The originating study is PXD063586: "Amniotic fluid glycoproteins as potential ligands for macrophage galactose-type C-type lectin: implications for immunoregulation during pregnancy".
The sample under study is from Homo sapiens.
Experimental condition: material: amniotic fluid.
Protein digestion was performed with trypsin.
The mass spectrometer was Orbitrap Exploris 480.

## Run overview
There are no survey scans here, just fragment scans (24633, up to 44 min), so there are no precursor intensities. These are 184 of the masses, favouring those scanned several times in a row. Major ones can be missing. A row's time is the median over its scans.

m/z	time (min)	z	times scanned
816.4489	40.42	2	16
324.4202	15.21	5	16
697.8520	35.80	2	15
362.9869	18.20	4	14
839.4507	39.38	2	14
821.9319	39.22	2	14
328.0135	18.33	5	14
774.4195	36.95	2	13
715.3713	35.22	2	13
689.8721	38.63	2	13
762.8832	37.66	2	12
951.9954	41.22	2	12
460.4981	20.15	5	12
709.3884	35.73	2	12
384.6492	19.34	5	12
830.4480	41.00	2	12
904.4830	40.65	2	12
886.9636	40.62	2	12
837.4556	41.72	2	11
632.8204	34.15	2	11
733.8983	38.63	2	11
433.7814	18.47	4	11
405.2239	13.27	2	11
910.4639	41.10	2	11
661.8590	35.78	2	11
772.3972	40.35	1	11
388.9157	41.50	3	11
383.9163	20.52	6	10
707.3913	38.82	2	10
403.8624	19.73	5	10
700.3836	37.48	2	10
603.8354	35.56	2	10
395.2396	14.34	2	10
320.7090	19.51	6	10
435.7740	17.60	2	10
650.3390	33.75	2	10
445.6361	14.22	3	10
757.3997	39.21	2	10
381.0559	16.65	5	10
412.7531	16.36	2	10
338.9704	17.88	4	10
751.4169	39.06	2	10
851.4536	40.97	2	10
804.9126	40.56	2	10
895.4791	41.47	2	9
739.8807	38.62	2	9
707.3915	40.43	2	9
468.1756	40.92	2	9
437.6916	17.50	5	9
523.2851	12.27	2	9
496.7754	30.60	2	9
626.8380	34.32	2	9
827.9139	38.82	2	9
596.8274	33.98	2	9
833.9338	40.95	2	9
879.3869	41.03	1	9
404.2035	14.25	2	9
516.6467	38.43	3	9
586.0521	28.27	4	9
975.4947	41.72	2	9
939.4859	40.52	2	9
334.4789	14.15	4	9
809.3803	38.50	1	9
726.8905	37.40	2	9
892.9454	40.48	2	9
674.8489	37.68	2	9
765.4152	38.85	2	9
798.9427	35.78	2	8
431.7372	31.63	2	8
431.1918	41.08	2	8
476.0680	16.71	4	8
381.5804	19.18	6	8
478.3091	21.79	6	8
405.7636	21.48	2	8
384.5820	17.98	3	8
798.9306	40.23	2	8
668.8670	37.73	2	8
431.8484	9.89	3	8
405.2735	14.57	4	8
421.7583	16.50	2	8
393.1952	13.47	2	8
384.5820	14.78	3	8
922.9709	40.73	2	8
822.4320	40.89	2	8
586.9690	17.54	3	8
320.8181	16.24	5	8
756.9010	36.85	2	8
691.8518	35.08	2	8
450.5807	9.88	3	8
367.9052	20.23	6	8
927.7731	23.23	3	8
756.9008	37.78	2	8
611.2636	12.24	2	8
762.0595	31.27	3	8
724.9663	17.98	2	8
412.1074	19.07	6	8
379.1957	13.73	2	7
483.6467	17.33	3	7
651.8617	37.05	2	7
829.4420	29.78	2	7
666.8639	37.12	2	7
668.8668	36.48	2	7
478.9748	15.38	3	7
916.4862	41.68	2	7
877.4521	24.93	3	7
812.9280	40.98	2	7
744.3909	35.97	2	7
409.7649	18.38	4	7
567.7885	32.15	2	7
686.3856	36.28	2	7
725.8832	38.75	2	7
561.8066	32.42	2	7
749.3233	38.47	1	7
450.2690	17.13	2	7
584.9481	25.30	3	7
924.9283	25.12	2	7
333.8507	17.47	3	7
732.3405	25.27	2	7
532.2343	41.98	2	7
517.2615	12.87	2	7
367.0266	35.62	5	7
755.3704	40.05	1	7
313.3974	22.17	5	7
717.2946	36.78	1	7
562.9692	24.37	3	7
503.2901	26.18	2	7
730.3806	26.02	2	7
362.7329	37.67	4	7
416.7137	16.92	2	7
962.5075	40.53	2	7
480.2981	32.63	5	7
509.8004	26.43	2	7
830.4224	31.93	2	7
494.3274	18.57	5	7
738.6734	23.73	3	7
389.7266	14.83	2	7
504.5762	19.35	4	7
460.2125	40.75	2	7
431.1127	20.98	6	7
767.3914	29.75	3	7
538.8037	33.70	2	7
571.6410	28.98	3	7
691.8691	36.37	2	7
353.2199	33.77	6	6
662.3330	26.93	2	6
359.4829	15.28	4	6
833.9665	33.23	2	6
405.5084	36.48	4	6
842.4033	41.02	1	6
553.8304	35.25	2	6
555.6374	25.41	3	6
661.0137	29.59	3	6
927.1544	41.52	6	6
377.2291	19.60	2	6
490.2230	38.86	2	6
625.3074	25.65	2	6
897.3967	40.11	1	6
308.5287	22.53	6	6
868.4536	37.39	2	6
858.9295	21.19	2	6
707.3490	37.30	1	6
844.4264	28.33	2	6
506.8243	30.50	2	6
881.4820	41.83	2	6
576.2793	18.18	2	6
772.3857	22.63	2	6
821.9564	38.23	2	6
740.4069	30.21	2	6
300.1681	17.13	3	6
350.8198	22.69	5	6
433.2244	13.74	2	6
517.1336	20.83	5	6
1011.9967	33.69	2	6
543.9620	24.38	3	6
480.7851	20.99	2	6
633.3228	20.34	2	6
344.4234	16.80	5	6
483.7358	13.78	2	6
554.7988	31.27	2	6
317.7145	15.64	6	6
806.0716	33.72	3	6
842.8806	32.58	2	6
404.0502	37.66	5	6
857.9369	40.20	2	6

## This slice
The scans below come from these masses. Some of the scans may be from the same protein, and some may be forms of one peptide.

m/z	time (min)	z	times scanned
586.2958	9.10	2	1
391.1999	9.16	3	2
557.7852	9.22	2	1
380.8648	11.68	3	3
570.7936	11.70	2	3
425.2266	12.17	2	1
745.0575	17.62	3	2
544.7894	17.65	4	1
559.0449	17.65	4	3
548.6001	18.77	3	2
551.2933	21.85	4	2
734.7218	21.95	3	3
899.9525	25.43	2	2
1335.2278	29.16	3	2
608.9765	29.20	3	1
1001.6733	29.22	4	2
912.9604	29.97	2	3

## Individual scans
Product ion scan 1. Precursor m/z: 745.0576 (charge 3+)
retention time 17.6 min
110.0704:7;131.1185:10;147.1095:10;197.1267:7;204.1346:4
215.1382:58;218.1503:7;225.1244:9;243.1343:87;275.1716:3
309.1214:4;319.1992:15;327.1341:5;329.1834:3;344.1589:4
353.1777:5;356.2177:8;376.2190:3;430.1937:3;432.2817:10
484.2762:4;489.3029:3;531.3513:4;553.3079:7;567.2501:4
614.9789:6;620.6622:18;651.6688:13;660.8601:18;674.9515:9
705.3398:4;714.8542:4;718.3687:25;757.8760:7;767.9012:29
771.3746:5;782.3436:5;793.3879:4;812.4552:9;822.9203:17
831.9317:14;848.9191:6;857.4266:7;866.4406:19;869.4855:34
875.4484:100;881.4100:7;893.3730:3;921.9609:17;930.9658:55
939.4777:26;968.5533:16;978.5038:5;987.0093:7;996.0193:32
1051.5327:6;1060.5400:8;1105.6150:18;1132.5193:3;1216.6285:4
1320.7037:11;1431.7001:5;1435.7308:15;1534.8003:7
Peak assignments:
218.15  y(2) +AK
319.20  y(3) +T
432.28  y(4) +L
531.35  y(5) +V
869.49  y(8) +GH(+57.02)S
968.55  y(9) +V
1105.62  y(10) +H
553.31  y(10)^2
1320.70  y(12) +SQ
660.86  y(12)^2
1435.73  y(13) +D
718.37  y(13)^2
1534.80  y(14) +V
767.90  y(14)^2
831.93  y(15)^2 +Q
875.45  y(16)^2 +S
939.48  y(17)^2 +Q
996.02  y(18)^2 +I
1060.54  y(19)^2 +E
243.13  b(2) +LE
356.22  b(3) +I
484.28  b(4) +Q
822.92  y(15)-H2O^2
866.44  y(16)-H2O^2
930.97  y(17)-NH3^2
987.01  y(18)-H2O^2
1051.53  y(19)-H2O^2
225.12  b(2)-H2O
215.14  a(2)
329.18  internal IQS
344.16  internal QSQ
430.19  internal SQVD
110.07  immonium H
Candidate peptides:
1. LEIQSQVDSQHVGH(+57.02)SVLTAK, 0.75
2. something else, 0.25
Protein: Apolipoprotein B-100 (APOB, P04114), if the peptide is right

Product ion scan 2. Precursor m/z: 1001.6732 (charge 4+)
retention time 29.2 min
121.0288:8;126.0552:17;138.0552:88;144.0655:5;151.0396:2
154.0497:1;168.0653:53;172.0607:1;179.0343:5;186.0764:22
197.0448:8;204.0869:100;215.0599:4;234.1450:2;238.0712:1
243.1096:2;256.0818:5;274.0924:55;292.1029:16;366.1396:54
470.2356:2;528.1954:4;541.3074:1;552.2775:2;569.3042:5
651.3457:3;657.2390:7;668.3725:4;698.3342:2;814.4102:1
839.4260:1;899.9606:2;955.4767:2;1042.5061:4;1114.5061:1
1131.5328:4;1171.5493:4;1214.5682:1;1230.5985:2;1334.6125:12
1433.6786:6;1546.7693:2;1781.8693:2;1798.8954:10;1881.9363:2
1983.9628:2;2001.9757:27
Peak assignments:
234.15  y(2) +SK
839.43  y(8)
1131.53  y(10) +YE
1230.60  y(11) +V
569.30  b(5)
668.37  b(6) +V
1114.51  y(10)-NH3
552.28  b(5)-NH3
651.35  b(6)-NH3
814.41  b(7)-NH3
541.31  a(5)
138.06  HexNAc fragment
144.07  HexNAc fragment
168.07  HexNAc-2H2O
186.08  HexNAc-H2O
204.09  HexNAc
274.09  NeuAc-H2O
292.10  NeuAc
366.14  HexHexNAc
528.20  Hex2HexNAc
657.24  HexHexNAcNeuAc
899.96  Y0^2
1798.90  Y0
2001.98  Y1
243.11  internal NQ
470.24  internal NQNL
Candidate peptides:
1. VNQNLVYESGSLN(+2204.77)FSK, 0.90
Protein: Apolipoprotein B-100 (APOB, P04114)

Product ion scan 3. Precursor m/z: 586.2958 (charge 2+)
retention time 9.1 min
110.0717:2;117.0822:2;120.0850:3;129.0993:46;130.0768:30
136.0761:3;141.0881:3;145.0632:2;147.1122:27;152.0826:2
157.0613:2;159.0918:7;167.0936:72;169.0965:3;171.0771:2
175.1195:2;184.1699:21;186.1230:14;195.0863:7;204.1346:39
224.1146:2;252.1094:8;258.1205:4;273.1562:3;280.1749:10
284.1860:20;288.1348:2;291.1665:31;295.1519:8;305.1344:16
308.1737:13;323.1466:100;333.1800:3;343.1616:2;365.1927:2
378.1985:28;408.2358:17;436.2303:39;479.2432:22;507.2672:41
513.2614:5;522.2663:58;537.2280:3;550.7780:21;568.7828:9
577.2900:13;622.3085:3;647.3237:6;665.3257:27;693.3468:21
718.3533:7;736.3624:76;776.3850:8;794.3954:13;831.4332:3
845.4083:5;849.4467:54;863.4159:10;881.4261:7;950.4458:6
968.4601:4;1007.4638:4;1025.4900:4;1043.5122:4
Peak assignments: nothing assigned
Candidate peptides: unidentified

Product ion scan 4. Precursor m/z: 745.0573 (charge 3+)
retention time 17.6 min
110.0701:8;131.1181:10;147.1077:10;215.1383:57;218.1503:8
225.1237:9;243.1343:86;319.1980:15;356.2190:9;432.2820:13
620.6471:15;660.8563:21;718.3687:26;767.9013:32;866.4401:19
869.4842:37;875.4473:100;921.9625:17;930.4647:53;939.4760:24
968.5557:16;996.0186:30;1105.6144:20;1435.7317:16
Peak assignments:
218.15  y(2) +AK
319.20  y(3) +T
432.28  y(4) +L
869.48  y(8)
968.56  y(9) +V
1105.61  y(10) +H
660.86  y(12)^2 +SQ
1435.73  y(13) +D
718.37  y(13)^2
767.90  y(14)^2 +V
875.45  y(16)^2 +SQ
939.48  y(17)^2 +Q
996.02  y(18)^2 +I
243.13  b(2) +LE
356.22  b(3) +I
866.44  y(16)-H2O^2
930.46  y(17)-H2O^2
225.12  b(2)-H2O
215.14  a(2)
110.07  immonium H
Candidate peptides:
1. LEIQSQVDSQHVGH(+57.02)SVLTAK, 0.70
2. something else, 0.30
Protein: Apolipoprotein B-100 (APOB, P04114), if the peptide is right

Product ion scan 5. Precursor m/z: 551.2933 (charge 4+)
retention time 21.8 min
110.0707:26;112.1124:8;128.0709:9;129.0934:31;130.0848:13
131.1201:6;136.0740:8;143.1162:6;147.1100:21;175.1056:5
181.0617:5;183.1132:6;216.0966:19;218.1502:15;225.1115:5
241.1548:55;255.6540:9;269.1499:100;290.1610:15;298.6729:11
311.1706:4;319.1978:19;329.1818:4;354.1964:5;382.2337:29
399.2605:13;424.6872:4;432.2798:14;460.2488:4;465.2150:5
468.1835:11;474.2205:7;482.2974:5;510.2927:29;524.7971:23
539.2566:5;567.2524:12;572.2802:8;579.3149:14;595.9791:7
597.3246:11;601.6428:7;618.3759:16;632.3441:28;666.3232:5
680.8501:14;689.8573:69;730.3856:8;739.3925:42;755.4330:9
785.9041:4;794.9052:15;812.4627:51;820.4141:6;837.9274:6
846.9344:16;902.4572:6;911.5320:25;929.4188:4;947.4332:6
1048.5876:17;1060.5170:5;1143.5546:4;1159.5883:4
Peak assignments:
218.15  y(2) +AK
319.20  y(3) +T
432.28  y(4) +L
618.38  y(6) +SV
812.46  y(8) +GH
911.53  y(9) +V
1048.59  y(10) +H
524.80  y(10)^2
632.34  y(12)^2 +SQ
689.86  y(13)^2 +D
739.39  y(14)^2 +V
846.93  y(16)^2 +SQ
269.15  b(2) +(+26.02)-LE
382.23  b(3) +I
510.29  b(4) +Q
597.32  b(5) +S
130.08  y(1)-NH3
680.85  y(13)-H2O^2
730.39  y(14)-H2O^2
794.91  y(15)-NH3^2
837.93  y(16)-H2O^2
902.46  y(17)-NH3^2
579.31  b(5)-H2O
112.11  a(1)
241.15  a(2)
482.30  a(4)
216.10  internal QS
311.17  internal IQS-H2O
329.18  internal IQS
468.18  internal DSQH
110.07  immonium H
Candidate peptides:
1. (+26.02)-LEIQSQVDSQHVGHSVLTAK, 0.85
2. something else, 0.15
Protein: Apolipoprotein B-100 (APOB, P04114)

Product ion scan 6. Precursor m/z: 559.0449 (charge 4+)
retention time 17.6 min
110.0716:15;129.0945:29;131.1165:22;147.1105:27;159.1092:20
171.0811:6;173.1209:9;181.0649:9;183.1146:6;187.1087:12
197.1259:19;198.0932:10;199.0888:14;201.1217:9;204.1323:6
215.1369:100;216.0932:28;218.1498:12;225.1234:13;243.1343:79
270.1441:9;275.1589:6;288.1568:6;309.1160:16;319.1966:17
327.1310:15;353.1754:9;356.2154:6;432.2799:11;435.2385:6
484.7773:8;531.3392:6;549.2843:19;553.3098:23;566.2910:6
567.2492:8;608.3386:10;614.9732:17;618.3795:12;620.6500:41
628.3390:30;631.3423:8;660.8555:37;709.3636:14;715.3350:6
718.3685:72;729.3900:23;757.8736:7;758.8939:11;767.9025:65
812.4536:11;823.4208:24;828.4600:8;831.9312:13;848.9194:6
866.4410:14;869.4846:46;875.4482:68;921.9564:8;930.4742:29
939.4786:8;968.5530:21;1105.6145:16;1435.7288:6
Relative to scan 5, this peptide measures about 31.01 Da heavier. Shared peaks include scan 5's y(2), y(3), y(4) and y(6).
Peak assignments:
147.11  y(1) +K
218.15  y(2) +A
319.20  y(3) +T
432.28  y(4) +L
618.38  y(6) +SV
869.48  y(8) +GH(+57.02)
968.55  y(9) +V
484.78  y(9)^2
1105.61  y(10) +H
553.31  y(10)^2
660.86  y(12)^2 +SQ
1435.73  y(13) +D
718.37  y(13)^2
767.90  y(14)^2 +V
831.93  y(15)^2 +Q
875.45  y(16)^2 +S
939.48  y(17)^2 +Q
243.13  b(2) +LE
356.22  b(3) +I
201.12  y(2)-NH3
608.34  y(11)-H2O^2
709.36  y(13)-H2O^2
758.89  y(14)-H2O^2
823.42  y(15)-NH3^2
866.44  y(16)-H2O^2
930.47  y(17)-H2O^2
225.12  b(2)-H2O
215.14  a(2)
187.11  internal SV
110.07  immonium H
Candidate peptides:
1. LEIQSQVDSQHVGH(+57.02)SVLTAK, 0.75
2. something else, 0.25
Protein: Apolipoprotein B-100 (APOB, P04114), if the peptide is right

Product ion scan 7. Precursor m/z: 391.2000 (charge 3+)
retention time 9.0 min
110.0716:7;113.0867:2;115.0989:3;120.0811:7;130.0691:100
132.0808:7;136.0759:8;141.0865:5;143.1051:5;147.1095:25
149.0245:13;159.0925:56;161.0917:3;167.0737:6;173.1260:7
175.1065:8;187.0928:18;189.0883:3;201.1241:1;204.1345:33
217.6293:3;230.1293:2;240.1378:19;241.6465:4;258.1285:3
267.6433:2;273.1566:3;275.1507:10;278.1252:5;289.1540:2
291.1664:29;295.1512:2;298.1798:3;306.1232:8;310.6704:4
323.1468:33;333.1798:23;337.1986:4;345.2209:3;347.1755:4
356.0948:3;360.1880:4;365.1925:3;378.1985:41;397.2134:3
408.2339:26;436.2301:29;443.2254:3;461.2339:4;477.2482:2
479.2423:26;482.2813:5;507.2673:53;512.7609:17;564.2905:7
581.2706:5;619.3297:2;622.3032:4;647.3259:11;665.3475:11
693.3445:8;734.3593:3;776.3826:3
Peak assignments:
204.13  y(2) +GK
291.17  y(3) +S
378.20  y(4) +S
479.24  y(5) +T
323.15  b(3) +AGH(+57.02)
436.23  b(4) +I
507.27  b(5) +A
693.34  b(6) +W
347.18  b(6)^2
273.16  y(3)-H2O
360.19  y(4)-H2O
461.23  y(5)-H2O
776.38  b(7)-H2O
295.15  a(3)
408.23  a(4)
665.35  a(6)
161.09  internal TS-CO
189.09  internal TS
365.19  internal GH(+57.02)I
110.07  immonium H
159.09  immonium W
Candidate peptides:
1. AGH(+57.02)IAWTSSGK, 0.35
2. (+57.02)-AGHIAWTSSGK, 0.35
3. something else, 0.30
Positional isomers that this scan does not fully resolve.
Protein: Apolipoprotein B-100 (APOB, P04114), if the peptide is right

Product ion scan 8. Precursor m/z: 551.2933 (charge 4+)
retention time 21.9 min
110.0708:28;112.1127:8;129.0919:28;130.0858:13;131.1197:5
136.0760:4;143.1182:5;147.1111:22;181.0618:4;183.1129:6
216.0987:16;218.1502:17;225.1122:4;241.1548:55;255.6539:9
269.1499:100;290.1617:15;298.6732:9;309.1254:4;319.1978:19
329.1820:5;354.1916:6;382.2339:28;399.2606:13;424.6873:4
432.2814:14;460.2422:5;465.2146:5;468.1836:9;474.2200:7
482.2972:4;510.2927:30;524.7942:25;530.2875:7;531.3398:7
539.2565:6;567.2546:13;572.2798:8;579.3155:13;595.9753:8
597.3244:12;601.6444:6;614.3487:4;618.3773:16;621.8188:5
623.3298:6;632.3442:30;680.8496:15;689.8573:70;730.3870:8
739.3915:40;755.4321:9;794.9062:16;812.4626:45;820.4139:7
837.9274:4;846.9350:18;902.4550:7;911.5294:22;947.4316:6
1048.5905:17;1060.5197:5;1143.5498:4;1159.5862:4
Same precursor as scan 5 and at about the same time. The peaks in common include that scan's y(8), y(9), y(10), y(10)^2, y(12)^2, y(13)^2, y(14)^2 and y(16)^2.
Peak assignments:
147.11  y(1) +K
218.15  y(2) +A
319.20  y(3) +T
432.28  y(4) +L
618.38  y(6) +SV
812.46  y(8) +GH
911.53  y(9) +V
1048.59  y(10) +H
524.79  y(10)^2
632.34  y(12)^2 +SQ
689.86  y(13)^2 +D
460.24  y(13)^3
739.39  y(14)^2 +V
846.94  y(16)^2 +SQ
269.15  b(2) +(+26.02)-LE
382.23  b(3) +I
510.29  b(4) +Q
597.32  b(5) +S
130.09  y(1)-NH3
680.85  y(13)-H2O^2
730.39  y(14)-H2O^2
794.91  y(15)-NH3^2
837.93  y(16)-H2O^2
902.46  y(17)-NH3^2
579.32  b(5)-H2O
112.11  a(1)
241.15  a(2)
482.30  a(4)
216.10  internal QS
329.18  internal IQS
468.18  internal DSQH
110.07  immonium H
Candidate peptides:
1. (+26.02)-LEIQSQVDSQHVGHSVLTAK, 0.85
2. something else, 0.15
Protein: Apolipoprotein B-100 (APOB, P04114)

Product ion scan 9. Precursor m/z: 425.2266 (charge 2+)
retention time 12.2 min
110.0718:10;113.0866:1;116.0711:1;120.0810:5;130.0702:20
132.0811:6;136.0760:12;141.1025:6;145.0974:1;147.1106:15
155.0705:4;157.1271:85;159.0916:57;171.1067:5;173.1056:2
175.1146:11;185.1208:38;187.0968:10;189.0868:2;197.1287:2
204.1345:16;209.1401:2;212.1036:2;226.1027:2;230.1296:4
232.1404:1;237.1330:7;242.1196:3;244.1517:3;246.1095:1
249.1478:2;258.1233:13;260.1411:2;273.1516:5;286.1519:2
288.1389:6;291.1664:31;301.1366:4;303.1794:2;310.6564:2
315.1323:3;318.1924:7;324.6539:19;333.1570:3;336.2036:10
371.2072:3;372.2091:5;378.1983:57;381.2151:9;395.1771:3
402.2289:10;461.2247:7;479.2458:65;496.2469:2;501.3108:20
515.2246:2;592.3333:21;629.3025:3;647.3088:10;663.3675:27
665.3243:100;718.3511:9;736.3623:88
Peak assignments:
147.11  y(1) +K
204.13  y(2) +G
291.17  y(3) +S
378.20  y(4) +S
479.25  y(5) +T
665.32  y(6) +W
736.36  y(7) +A
371.21  b(3) +IAW
647.31  y(6)-H2O
324.65  y(6)-NH3^2
718.35  y(7)-H2O
189.09  internal TS
230.13  internal AW-CO
258.12  internal AW
159.09  immonium W
Candidate peptides:
1. IAWTSSGK, 0.99
Protein: Apolipoprotein B-100 (APOB, P04114)

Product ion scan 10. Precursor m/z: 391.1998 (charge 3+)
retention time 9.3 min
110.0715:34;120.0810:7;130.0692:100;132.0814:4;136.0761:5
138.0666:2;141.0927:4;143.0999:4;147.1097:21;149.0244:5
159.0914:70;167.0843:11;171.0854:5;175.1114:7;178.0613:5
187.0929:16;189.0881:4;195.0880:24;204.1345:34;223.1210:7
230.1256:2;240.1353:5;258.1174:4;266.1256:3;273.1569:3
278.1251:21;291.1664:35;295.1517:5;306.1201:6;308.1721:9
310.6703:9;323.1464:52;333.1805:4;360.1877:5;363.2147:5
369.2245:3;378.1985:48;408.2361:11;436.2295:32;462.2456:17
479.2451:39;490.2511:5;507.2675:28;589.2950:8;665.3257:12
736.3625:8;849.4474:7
Peak assignments:
204.13  y(2) +GK
291.17  y(3) +S
378.20  y(4) +S
479.25  y(5) +T
665.33  y(6) +W
736.36  y(7) +A
849.45  y(8) +I
323.15  b(3) +(+57.02)-AGH
436.23  b(4) +I
507.27  b(5) +A
273.16  y(3)-H2O
360.19  y(4)-H2O
295.15  a(3)
408.24  a(4)
189.09  internal TS
195.09  internal GH
308.17  internal GHI
110.07  immonium H
159.09  immonium W
Candidate peptides:
1. (+57.02)-AGHIAWTSSGK, 0.45
2. AGH(+57.02)IAWTSSGK, 0.30
3. something else, 0.25
Positional isomers that this scan does not fully resolve.
Protein: Apolipoprotein B-100 (APOB, P04114), if the peptide is right

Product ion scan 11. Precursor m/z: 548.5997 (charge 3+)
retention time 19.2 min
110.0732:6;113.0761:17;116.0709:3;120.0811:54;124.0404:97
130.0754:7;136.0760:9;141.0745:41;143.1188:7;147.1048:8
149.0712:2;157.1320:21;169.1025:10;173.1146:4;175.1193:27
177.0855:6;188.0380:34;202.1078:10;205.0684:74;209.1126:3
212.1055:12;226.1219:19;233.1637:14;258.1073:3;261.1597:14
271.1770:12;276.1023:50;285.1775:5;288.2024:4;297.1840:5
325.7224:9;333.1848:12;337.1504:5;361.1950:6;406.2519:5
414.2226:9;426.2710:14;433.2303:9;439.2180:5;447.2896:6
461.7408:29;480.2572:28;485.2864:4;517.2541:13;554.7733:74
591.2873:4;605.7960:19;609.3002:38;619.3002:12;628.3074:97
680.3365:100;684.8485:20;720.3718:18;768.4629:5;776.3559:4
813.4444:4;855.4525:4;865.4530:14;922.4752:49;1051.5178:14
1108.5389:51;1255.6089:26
Peak assignments:
175.12  y(1) +R
333.18  y(3) +TG
480.26  y(4) +F
609.30  y(5) +E
680.34  y(6) +A
865.45  y(7) +K(+57.02)
433.23  y(7)^2
922.48  y(8) +G
461.74  y(8)^2
1051.52  y(9) +E
1108.54  y(10) +G
554.77  y(10)^2
1255.61  y(11) +F
628.31  y(11)^2
684.85  y(12)^2 +L
720.37  y(13)^2 +A
276.10  b(3) +GM(+15.99)A
591.29  y(5)-H2O
517.25  y(9)-H2O^2
619.30  y(11)-H2O^2
233.16  internal LF-CO
261.16  internal LF
120.08  immonium F
Candidate peptides:
1. GM(+15.99)ALFGEGK(+57.02)AEFTGR, 0.90
Protein: Apolipoprotein B-100 (APOB, P04114)

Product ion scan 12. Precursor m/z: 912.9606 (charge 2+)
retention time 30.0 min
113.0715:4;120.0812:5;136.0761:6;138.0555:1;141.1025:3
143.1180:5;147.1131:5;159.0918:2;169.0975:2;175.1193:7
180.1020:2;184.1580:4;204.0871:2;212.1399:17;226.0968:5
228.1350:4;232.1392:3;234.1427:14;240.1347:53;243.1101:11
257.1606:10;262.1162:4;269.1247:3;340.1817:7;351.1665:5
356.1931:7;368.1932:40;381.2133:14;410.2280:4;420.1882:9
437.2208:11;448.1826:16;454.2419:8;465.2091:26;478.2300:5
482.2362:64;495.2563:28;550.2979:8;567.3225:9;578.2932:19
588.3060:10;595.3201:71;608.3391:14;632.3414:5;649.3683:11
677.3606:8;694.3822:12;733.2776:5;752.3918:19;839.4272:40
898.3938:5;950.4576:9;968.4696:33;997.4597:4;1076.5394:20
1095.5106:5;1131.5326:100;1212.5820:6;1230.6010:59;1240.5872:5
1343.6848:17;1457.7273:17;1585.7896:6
Peak assignments:
147.11  y(1) +K
234.14  y(2) +S
381.21  y(3) +F
495.26  y(4) +N
608.34  y(5) +L
752.39  y(7) +GS
839.43  y(8) +S
968.47  y(9) +E
1131.53  y(10) +Y
1230.60  y(11) +V
1343.68  y(12) +L
1457.73  y(13) +N
1585.79  y(14) +Q
240.13  b(2) +(+26.02)-VN
368.19  b(3) +Q
482.24  b(4) +N
595.32  b(5) +L
694.38  b(6) +V
478.23  y(4)-NH3
950.46  y(9)-H2O
1212.58  y(11)-H2O
351.17  b(3)-NH3
465.21  b(4)-NH3
578.29  b(5)-NH3
677.36  b(6)-NH3
212.14  a(2)
454.24  a(4)
567.32  a(5)
228.14  internal NL
243.11  internal NQ
262.12  internal NF
356.19  internal QNL
120.08  immonium F
136.08  immonium Y
Candidate peptides:
1. (+26.02)-VNQNLVYESGSLNFSK, 0.80
2. something else, 0.20
Protein: Apolipoprotein B-100 (APOB, P04114), if the peptide is right

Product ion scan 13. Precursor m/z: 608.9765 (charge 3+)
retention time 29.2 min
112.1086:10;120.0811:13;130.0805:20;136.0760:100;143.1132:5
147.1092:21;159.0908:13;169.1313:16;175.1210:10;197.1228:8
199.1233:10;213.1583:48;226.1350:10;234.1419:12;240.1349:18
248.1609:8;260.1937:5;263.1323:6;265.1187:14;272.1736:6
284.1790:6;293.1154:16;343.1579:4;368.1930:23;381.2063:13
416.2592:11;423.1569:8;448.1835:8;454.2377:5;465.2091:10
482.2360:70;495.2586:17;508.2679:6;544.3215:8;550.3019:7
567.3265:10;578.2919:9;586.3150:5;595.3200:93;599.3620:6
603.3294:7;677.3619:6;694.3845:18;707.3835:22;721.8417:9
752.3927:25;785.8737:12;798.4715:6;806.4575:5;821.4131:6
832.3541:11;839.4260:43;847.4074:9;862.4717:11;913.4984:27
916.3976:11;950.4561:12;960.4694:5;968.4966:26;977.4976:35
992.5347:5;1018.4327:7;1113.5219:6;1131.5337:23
Peak assignments:
234.14  y(2) +SK
495.26  y(4) +NF
752.39  y(7) +GSL
839.43  y(8) +S
1131.53  y(10) +YE
240.13  b(2) +(+26.02)-VN
368.19  b(3) +Q
482.24  b(4) +N
595.32  b(5) +L
694.38  b(6) +V
821.41  y(8)-H2O
950.46  y(9)-H2O
465.21  b(4)-NH3
578.29  b(5)-NH3
677.36  b(6)-NH3
1113.52  b(10)-NH3
454.24  a(4)
567.33  a(5)
213.16  internal LV
265.12  internal YE-CO
293.12  internal YE
120.08  immonium F
136.08  immonium Y
Candidate peptides:
1. (+26.02)-VNQNLVYESGSLNFSK, 0.90
Protein: Apolipoprotein B-100 (APOB, P04114)

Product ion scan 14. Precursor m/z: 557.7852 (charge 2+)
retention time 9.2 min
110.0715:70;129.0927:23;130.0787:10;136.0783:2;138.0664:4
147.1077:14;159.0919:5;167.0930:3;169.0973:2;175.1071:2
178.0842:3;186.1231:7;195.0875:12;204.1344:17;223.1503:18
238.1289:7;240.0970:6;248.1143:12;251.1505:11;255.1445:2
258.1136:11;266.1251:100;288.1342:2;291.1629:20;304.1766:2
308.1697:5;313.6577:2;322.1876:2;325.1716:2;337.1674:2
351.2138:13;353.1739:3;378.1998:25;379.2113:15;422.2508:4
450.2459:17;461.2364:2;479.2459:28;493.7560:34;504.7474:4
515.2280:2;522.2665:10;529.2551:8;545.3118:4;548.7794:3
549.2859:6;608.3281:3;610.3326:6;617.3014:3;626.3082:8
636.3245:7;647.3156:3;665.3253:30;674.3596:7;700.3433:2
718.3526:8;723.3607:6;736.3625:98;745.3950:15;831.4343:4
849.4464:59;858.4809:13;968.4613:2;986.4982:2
Relative to scan 9, this peptide measures about 265.12 Da heavier. The peaks in common include that scan's y(2), y(3), y(4), y(5), y(6) and y(7). Moved by the same mass: scan 9's b(3) to 636.32 (b(6) here).
Peak assignments:
204.13  y(2) +GK
291.16  y(3) +S
378.20  y(4) +S
479.25  y(5) +T
665.33  y(6) +W
736.36  y(7) +A
849.45  y(8) +I
986.50  y(9) +H
493.76  y(9)^2
522.27  y(10)^2 +G
266.13  b(3) +AGH
379.21  b(4) +I
450.25  b(5) +A
636.32  b(6) +W
968.46  b(10)
186.12  y(2)-H2O
461.24  y(5)-H2O
647.32  y(6)-H2O
718.35  y(7)-H2O
831.43  y(8)-H2O
248.11  b(3)-H2O
238.13  a(3)
351.21  a(4)
422.25  a(5)
608.33  a(6)
548.78  precursor-H2O^2
167.09  internal GH-CO
195.09  internal GH
251.15  internal HI
288.13  internal WT
308.17  internal GHI
322.19  internal HIA
110.07  immonium H
159.09  immonium W
Candidate peptides:
1. AGHIAWTSSGK, 0.99
Protein: Apolipoprotein B-100 (APOB, P04114)

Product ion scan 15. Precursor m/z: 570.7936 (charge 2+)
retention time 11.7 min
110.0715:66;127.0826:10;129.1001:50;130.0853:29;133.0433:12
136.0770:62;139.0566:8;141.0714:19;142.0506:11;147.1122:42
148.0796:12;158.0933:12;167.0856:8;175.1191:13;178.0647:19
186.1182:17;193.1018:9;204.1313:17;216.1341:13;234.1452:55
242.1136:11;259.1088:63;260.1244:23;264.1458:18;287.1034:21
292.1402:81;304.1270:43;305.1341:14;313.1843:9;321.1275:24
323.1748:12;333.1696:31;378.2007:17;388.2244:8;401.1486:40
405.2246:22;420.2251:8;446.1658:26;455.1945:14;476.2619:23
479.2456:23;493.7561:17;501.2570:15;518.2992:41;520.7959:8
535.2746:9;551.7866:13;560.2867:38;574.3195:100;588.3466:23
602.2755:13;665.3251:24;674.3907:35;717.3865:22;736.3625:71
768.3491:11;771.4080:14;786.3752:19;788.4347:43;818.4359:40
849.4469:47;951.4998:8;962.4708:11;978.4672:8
Relative to scan 14, this peptide measures about 26.02 Da heavier. The peaks in common include that scan's y(2), y(4), y(5), y(6), y(7), y(8) and y(9)^2. Shifted by that mass: that scan's b(3) to 292.14, b(4) to 405.22, b(5) to 476.26.
Peak assignments:
147.11  y(1) +K
204.13  y(2) +G
378.20  y(4) +SS
479.25  y(5) +T
665.33  y(6) +W
333.17  y(6)^2
736.36  y(7) +A
849.45  y(8) +I
493.76  y(9)^2 +H
292.14  b(3) +(+26.02)-AGH
405.22  b(4) +I
476.26  b(5) +A
130.09  y(1)-NH3
264.15  a(3)
110.07  immonium H
Candidate peptides:
1. (+26.02)-AGHIAWTSSGK, 0.70
2. something else, 0.30
Protein: Apolipoprotein B-100 (APOB, P04114), if the peptide is right

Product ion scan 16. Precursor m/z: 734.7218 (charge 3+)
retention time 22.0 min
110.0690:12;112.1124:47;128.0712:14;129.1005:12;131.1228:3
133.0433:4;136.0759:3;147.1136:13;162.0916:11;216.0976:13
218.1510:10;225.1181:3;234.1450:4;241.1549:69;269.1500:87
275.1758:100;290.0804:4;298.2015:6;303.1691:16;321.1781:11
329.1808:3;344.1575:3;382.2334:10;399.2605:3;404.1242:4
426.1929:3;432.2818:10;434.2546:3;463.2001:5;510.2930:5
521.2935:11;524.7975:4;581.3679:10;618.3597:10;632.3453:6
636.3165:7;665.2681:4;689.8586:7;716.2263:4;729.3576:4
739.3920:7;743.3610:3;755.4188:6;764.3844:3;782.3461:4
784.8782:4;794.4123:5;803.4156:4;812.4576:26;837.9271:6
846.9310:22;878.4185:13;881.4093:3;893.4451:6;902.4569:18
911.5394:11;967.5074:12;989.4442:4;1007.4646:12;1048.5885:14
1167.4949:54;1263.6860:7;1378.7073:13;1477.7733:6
The same neutral mass as scan 5, at another charge and at about the same time. Shared peaks include scan 5's y(8), y(9), y(10), y(10)^2, y(12)^2, y(13)^2, y(14)^2 and y(16)^2.
Peak assignments:
147.11  y(1) +K
218.15  y(2) +A
432.28  y(4) +LT
812.46  y(8)
911.54  y(9) +V
1048.59  y(10) +H
524.80  y(10)^2
1263.69  y(12) +SQ
632.35  y(12)^2
1378.71  y(13) +D
689.86  y(13)^2
1477.77  y(14) +V
739.39  y(14)^2
803.42  y(15)^2 +Q
846.93  y(16)^2 +S
967.51  y(18)^2 +IQ
269.15  b(2) +(+26.02)-LE
382.23  b(3) +I
510.29  b(4) +Q
129.10  y(1)-H2O
794.41  y(15)-H2O^2
837.93  y(16)-H2O^2
902.46  y(17)-NH3^2
112.11  a(1)
241.15  a(2)
216.10  internal QS
329.18  internal IQS
344.16  internal QSQ
110.07  immonium H
Candidate peptides:
1. (+26.02)-LEIQSQVDSQHVGHSVLTAK, 0.80
2. something else, 0.20
Protein: Apolipoprotein B-100 (APOB, P04114), if the peptide is right

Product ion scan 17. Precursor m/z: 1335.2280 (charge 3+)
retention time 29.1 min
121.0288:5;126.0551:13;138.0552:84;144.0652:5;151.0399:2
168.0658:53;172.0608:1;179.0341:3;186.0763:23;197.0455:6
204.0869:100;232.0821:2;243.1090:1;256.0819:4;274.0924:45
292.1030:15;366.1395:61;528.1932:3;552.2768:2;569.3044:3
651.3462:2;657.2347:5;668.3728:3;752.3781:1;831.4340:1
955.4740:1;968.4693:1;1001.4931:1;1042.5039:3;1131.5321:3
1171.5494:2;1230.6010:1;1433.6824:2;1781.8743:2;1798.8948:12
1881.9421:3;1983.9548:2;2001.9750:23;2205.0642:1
Peak assignments:
968.47  y(9)
1131.53  y(10) +Y
1230.60  y(11) +V
569.30  b(5)
668.37  b(6) +V
831.43  b(7) +Y
552.28  b(5)-NH3
651.35  b(6)-NH3
138.06  HexNAc fragment
144.07  HexNAc fragment
168.07  HexNAc-2H2O
186.08  HexNAc-H2O
204.09  HexNAc
274.09  NeuAc-H2O
292.10  NeuAc
366.14  HexHexNAc
528.19  Hex2HexNAc
657.23  HexHexNAcNeuAc
1001.49  Y1^2
1798.89  Y0
2001.98  Y1
2205.06  Y2
243.11  internal NQ
Candidate peptides:
1. VNQNLVYESGSLN(+2204.77)FSK, 0.90
Protein: Apolipoprotein B-100 (APOB, P04114)

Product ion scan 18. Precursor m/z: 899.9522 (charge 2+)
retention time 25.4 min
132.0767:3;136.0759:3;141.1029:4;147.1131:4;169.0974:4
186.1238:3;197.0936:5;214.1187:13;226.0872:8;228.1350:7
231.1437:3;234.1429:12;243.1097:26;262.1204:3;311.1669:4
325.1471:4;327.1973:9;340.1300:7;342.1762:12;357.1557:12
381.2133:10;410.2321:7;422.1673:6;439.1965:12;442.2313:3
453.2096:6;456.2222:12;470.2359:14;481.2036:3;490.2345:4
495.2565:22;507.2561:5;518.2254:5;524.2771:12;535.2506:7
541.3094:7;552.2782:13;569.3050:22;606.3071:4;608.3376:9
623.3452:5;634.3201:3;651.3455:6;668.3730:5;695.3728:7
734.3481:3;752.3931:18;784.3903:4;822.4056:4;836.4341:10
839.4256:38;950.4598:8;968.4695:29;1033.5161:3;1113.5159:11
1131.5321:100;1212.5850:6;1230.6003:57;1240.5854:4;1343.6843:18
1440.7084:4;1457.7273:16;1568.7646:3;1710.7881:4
Against scan 13, this peptide measures about 26.02 Da lighter. Shared peaks include that scan's y(2), y(4), y(7), y(8) and y(10). Shifted by that mass: that scan's b(2) to 214.12, b(3) to 342.18, b(4) to 456.22, b(5) to 569.31, b(6) to 668.37.
Peak assignments:
147.11  y(1) +K
234.14  y(2) +S
381.21  y(3) +F
495.26  y(4) +N
608.34  y(5) +L
695.37  y(6) +S
752.39  y(7) +G
839.43  y(8) +S
968.47  y(9) +E
1131.53  y(10) +Y
1230.60  y(11) +V
1343.68  y(12) +L
1457.73  y(13) +N
214.12  b(2) +VN
342.18  b(3) +Q
456.22  b(4) +N
569.31  b(5) +L
668.37  b(6) +V
822.41  y(8)-NH3
950.46  y(9)-H2O
1113.52  y(10)-H2O
1212.59  y(11)-H2O
1440.71  y(13)-NH3
1568.76  y(14)-NH3
784.39  y(14)-H2O^2
197.09  b(2)-NH3
325.15  b(3)-NH3
439.20  b(4)-NH3
552.28  b(5)-NH3
651.35  b(6)-NH3
186.12  a(2)
541.31  a(5)
228.14  internal NL
243.11  internal NQ
262.12  internal NF
470.24  internal NQNL
136.08  immonium Y
Candidate peptides:
1. VNQNLVYESGSLNFSK, 0.99
Protein: Apolipoprotein B-100 (APOB, P04114)

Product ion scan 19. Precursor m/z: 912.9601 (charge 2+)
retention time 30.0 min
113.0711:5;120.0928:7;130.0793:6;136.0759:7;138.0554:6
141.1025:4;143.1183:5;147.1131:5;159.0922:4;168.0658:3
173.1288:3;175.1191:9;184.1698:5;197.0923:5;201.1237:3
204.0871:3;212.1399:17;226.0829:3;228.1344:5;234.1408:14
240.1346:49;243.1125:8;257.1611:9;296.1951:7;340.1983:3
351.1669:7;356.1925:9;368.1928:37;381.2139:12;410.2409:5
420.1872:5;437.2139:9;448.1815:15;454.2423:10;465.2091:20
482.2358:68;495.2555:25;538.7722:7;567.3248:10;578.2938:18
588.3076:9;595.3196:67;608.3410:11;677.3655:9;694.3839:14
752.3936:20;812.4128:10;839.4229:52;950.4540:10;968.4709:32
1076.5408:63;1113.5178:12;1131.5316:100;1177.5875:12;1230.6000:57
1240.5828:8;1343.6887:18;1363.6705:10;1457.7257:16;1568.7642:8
The same neutral mass as scan 13, at another charge. Recurring here: scan 13's b(3), b(4), b(5), b(6), y(4), y(7), y(8) and y(10).
Peak assignments:
147.11  y(1) +K
381.21  y(3) +FS
495.26  y(4) +N
608.34  y(5) +L
752.39  y(7) +GS
839.42  y(8) +S
968.47  y(9) +E
1131.53  y(10) +Y
1230.60  y(11) +V
1343.69  y(12) +L
1457.73  y(13) +N
240.13  b(2) +(+26.02)-VN
368.19  b(3) +Q
482.24  b(4) +N
595.32  b(5) +L
694.38  b(6) +V
950.45  y(9)-H2O
1568.76  y(14)-NH3
351.17  b(3)-NH3
465.21  b(4)-NH3
578.29  b(5)-NH3
677.37  b(6)-NH3
1113.52  b(10)-NH3
212.14  a(2)
340.20  a(3)
454.24  a(4)
567.32  a(5)
173.13  internal SL-CO
201.12  internal SL
228.13  internal NL
356.19  internal QNL
136.08  immonium Y
Candidate peptides:
1. (+26.02)-VNQNLVYESGSLNFSK, 0.80
2. something else, 0.20
Protein: Apolipoprotein B-100 (APOB, P04114), if the peptide is right

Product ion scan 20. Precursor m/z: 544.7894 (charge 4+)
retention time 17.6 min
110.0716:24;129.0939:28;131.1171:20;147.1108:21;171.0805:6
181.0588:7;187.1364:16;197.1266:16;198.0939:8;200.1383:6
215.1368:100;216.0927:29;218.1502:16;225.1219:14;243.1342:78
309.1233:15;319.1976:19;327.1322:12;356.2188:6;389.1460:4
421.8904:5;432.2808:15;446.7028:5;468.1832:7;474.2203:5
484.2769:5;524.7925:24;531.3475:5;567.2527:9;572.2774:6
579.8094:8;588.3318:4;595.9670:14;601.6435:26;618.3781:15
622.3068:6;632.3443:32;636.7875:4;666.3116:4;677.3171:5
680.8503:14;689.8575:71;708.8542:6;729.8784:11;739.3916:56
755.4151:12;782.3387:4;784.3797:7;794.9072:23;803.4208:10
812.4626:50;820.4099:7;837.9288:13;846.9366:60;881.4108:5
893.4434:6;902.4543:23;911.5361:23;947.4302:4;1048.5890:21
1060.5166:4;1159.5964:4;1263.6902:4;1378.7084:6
Against scan 5, the neutral mass is about 26.02 Da lighter. Shared peaks include that scan's y(6), y(8), y(9), y(10), y(12)^2, y(13)^2, y(14)^2 and y(16)^2. Shifted by that mass: that scan's b(2) to 243.13, b(3) to 356.22, b(4) to 484.28.
Peak assignments:
147.11  y(1) +K
218.15  y(2) +A
319.20  y(3) +T
432.28  y(4) +L
531.35  y(5) +V
618.38  y(6) +S
812.46  y(8) +GH
911.54  y(9) +V
1048.59  y(10) +H
1263.69  y(12) +SQ
632.34  y(12)^2
1378.71  y(13) +D
689.86  y(13)^2
739.39  y(14)^2 +V
803.42  y(15)^2 +Q
846.94  y(16)^2 +S
243.13  b(2) +LE
356.22  b(3) +I
484.28  b(4) +Q
200.14  y(2)-H2O
680.85  y(13)-H2O^2
794.91  y(15)-NH3^2
837.93  y(16)-H2O^2
902.45  y(17)-NH3^2
225.12  b(2)-H2O
215.14  a(2)
468.18  internal DSQH
110.07  immonium H
Candidate peptides:
1. LEIQSQVDSQHVGHSVLTAK, 0.99
Protein: Apolipoprotein B-100 (APOB, P04114)

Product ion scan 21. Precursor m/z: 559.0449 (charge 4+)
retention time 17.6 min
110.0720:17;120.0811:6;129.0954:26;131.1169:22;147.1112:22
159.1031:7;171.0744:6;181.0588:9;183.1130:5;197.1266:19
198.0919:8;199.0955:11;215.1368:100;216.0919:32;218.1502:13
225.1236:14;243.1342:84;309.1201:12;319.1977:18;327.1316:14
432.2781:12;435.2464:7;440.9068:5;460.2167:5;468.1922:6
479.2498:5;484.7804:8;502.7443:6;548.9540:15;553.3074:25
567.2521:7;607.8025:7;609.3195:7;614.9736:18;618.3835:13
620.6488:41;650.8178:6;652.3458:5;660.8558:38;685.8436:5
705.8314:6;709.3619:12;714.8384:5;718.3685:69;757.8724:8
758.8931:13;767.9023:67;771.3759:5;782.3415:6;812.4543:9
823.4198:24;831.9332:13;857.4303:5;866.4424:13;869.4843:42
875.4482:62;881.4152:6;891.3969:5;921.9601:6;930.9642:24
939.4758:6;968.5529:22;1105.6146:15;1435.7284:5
Relative to scan 20, the neutral mass is about 57.02 Da heavier. Recurring here: scan 20's b(2), y(1), y(2), y(3), y(4) and y(6). Moved by the same mass, divided by the ion's charge: scan 20's y(8) to 869.48, y(9) to 968.55, y(10) to 1105.61, y(12)^2 to 660.86, y(13) to 1435.73.
Peak assignments:
147.11  y(1) +K
218.15  y(2) +A
319.20  y(3) +T
432.28  y(4) +L
618.38  y(6) +SV
869.48  y(8) +GH(+57.02)
435.25  y(8)^2
968.55  y(9) +V
484.78  y(9)^2
1105.61  y(10) +H
553.31  y(10)^2
660.86  y(12)^2 +SQ
440.91  y(12)^3
1435.73  y(13) +D
718.37  y(13)^2
479.25  y(13)^3
767.90  y(14)^2 +V
831.93  y(15)^2 +Q
875.45  y(16)^2 +S
939.48  y(17)^2 +Q
243.13  b(2) +LE
652.35  y(12)-NH3^2
709.36  y(13)-H2O^2
758.89  y(14)-H2O^2
823.42  y(15)-NH3^2
866.44  y(16)-H2O^2
930.96  y(17)-NH3^2
225.12  b(2)-H2O
215.14  a(2)
110.07  immonium H
Candidate peptides:
1. LEIQSQVDSQHVGH(+57.02)SVLTAK, 0.75
2. something else, 0.25
Protein: Apolipoprotein B-100 (APOB, P04114), if the peptide is right

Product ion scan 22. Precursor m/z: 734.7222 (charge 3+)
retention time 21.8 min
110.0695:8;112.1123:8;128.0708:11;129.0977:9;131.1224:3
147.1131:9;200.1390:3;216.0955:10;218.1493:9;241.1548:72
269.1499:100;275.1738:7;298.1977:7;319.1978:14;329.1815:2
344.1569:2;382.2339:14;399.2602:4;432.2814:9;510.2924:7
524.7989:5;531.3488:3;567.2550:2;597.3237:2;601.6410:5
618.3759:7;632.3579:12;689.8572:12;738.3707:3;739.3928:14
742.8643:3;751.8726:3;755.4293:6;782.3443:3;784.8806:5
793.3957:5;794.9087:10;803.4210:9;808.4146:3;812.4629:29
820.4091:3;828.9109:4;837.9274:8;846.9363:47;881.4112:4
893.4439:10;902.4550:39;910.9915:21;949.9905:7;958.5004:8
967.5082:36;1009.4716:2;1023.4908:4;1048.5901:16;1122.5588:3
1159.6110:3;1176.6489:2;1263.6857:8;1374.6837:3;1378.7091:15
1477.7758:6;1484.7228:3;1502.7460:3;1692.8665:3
The same neutral mass as scan 5, in a different charge state and at about the same time. Shared peaks include scan 5's y(4), y(6), y(8), y(10), y(10)^2, y(13)^2, y(14)^2 and y(16)^2.
Peak assignments:
147.11  y(1) +K
218.15  y(2) +A
319.20  y(3) +T
432.28  y(4) +L
531.35  y(5) +V
618.38  y(6) +S
812.46  y(8) +GH
1048.59  y(10) +HV
524.80  y(10)^2
1176.65  y(11) +Q
1263.69  y(12) +S
1378.71  y(13) +D
689.86  y(13)^2
1477.78  y(14) +V
739.39  y(14)^2
803.42  y(15)^2 +Q
1692.87  y(16) +S
846.94  y(16)^2
967.51  y(18)^2 +IQ
269.15  b(2) +(+26.02)-LE
382.23  b(3) +I
510.29  b(4) +Q
597.32  b(5) +S
200.14  y(2)-H2O
794.91  y(15)-NH3^2
837.93  y(16)-H2O^2
902.46  y(17)-NH3^2
958.50  y(18)-H2O^2
112.11  a(1)
241.15  a(2)
329.18  internal IQS
344.16  internal QSQ
110.07  immonium H
Candidate peptides:
1. (+26.02)-LEIQSQVDSQHVGHSVLTAK, 0.85
2. something else, 0.15
Protein: Apolipoprotein B-100 (APOB, P04114)

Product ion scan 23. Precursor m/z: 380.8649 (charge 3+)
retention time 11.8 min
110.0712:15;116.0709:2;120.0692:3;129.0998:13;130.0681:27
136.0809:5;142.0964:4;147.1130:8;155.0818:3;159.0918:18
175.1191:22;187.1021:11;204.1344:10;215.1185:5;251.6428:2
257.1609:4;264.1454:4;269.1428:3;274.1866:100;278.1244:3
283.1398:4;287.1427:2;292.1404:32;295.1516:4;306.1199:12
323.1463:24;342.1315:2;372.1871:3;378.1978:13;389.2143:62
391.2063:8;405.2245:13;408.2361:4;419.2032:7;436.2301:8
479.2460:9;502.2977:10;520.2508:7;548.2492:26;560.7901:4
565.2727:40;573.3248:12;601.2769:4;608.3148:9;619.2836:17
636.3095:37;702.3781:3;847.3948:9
Compared with scan 14, this peptide measures about 26.02 Da heavier. The peaks in common include that scan's y(2), y(4) and y(5). Moved by the same mass: scan 14's b(3) to 292.14, b(4) to 405.22.
Peak assignments:
147.11  y(1) +K
204.13  y(2) +G
378.20  y(4) +SS
479.25  y(5) +T
155.08  b(2) +(+26.02)-AG
292.14  b(3) +H
405.22  b(4) +I
264.15  a(3)
110.07  immonium H
159.09  immonium W
Candidate peptides:
1. (+26.02)-AGHIAWTSSGK, 0.85
2. something else, 0.15
Protein: Apolipoprotein B-100 (APOB, P04114)

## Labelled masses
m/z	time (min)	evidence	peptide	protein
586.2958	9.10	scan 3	unknown	-
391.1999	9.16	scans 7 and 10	(+57.02)-AGHIAWTSSGK (only a guess)	APOB, if the peptide is right
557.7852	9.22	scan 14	AGHIAWTSSGK	APOB
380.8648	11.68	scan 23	(+26.02)-AGHIAWTSSGK	APOB
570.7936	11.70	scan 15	(+26.02)-AGHIAWTSSGK (uncertain)	APOB, if the peptide is right
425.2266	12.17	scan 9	IAWTSSGK	APOB
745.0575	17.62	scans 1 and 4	LEIQSQVDSQHVGH(+57.02)SVLTAK (uncertain)	APOB, if the peptide is right
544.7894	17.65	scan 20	LEIQSQVDSQHVGHSVLTAK	APOB
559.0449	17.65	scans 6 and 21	LEIQSQVDSQHVGH(+57.02)SVLTAK (uncertain)	APOB, if the peptide is right
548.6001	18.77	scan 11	GM(+15.99)ALFGEGK(+57.02)AEFTGR	APOB
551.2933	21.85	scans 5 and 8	(+26.02)-LEIQSQVDSQHVGHSVLTAK	APOB
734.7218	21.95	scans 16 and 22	(+26.02)-LEIQSQVDSQHVGHSVLTAK	APOB
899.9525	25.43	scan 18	VNQNLVYESGSLNFSK	APOB
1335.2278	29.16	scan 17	VNQNLVYESGSLN(+2204.77)FSK	APOB
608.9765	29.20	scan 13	(+26.02)-VNQNLVYESGSLNFSK	APOB
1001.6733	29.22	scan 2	VNQNLVYESGSLN(+2204.77)FSK	APOB
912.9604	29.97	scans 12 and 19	(+26.02)-VNQNLVYESGSLNFSK (uncertain)	APOB, if the peptide is right

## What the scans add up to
- Scans 2, 5, 8, 9, 11, 13, 14, 17, 18, 20, 22 and 23: 5 peptides of Apolipoprotein B-100 (APOB, P04114). These scans cover residues 2916-2926 and 2970-3020 of its 4563 residues. Scans 1, 4, 6, 7, 10, 12, 15, 16, 19 and 21 may belong here too.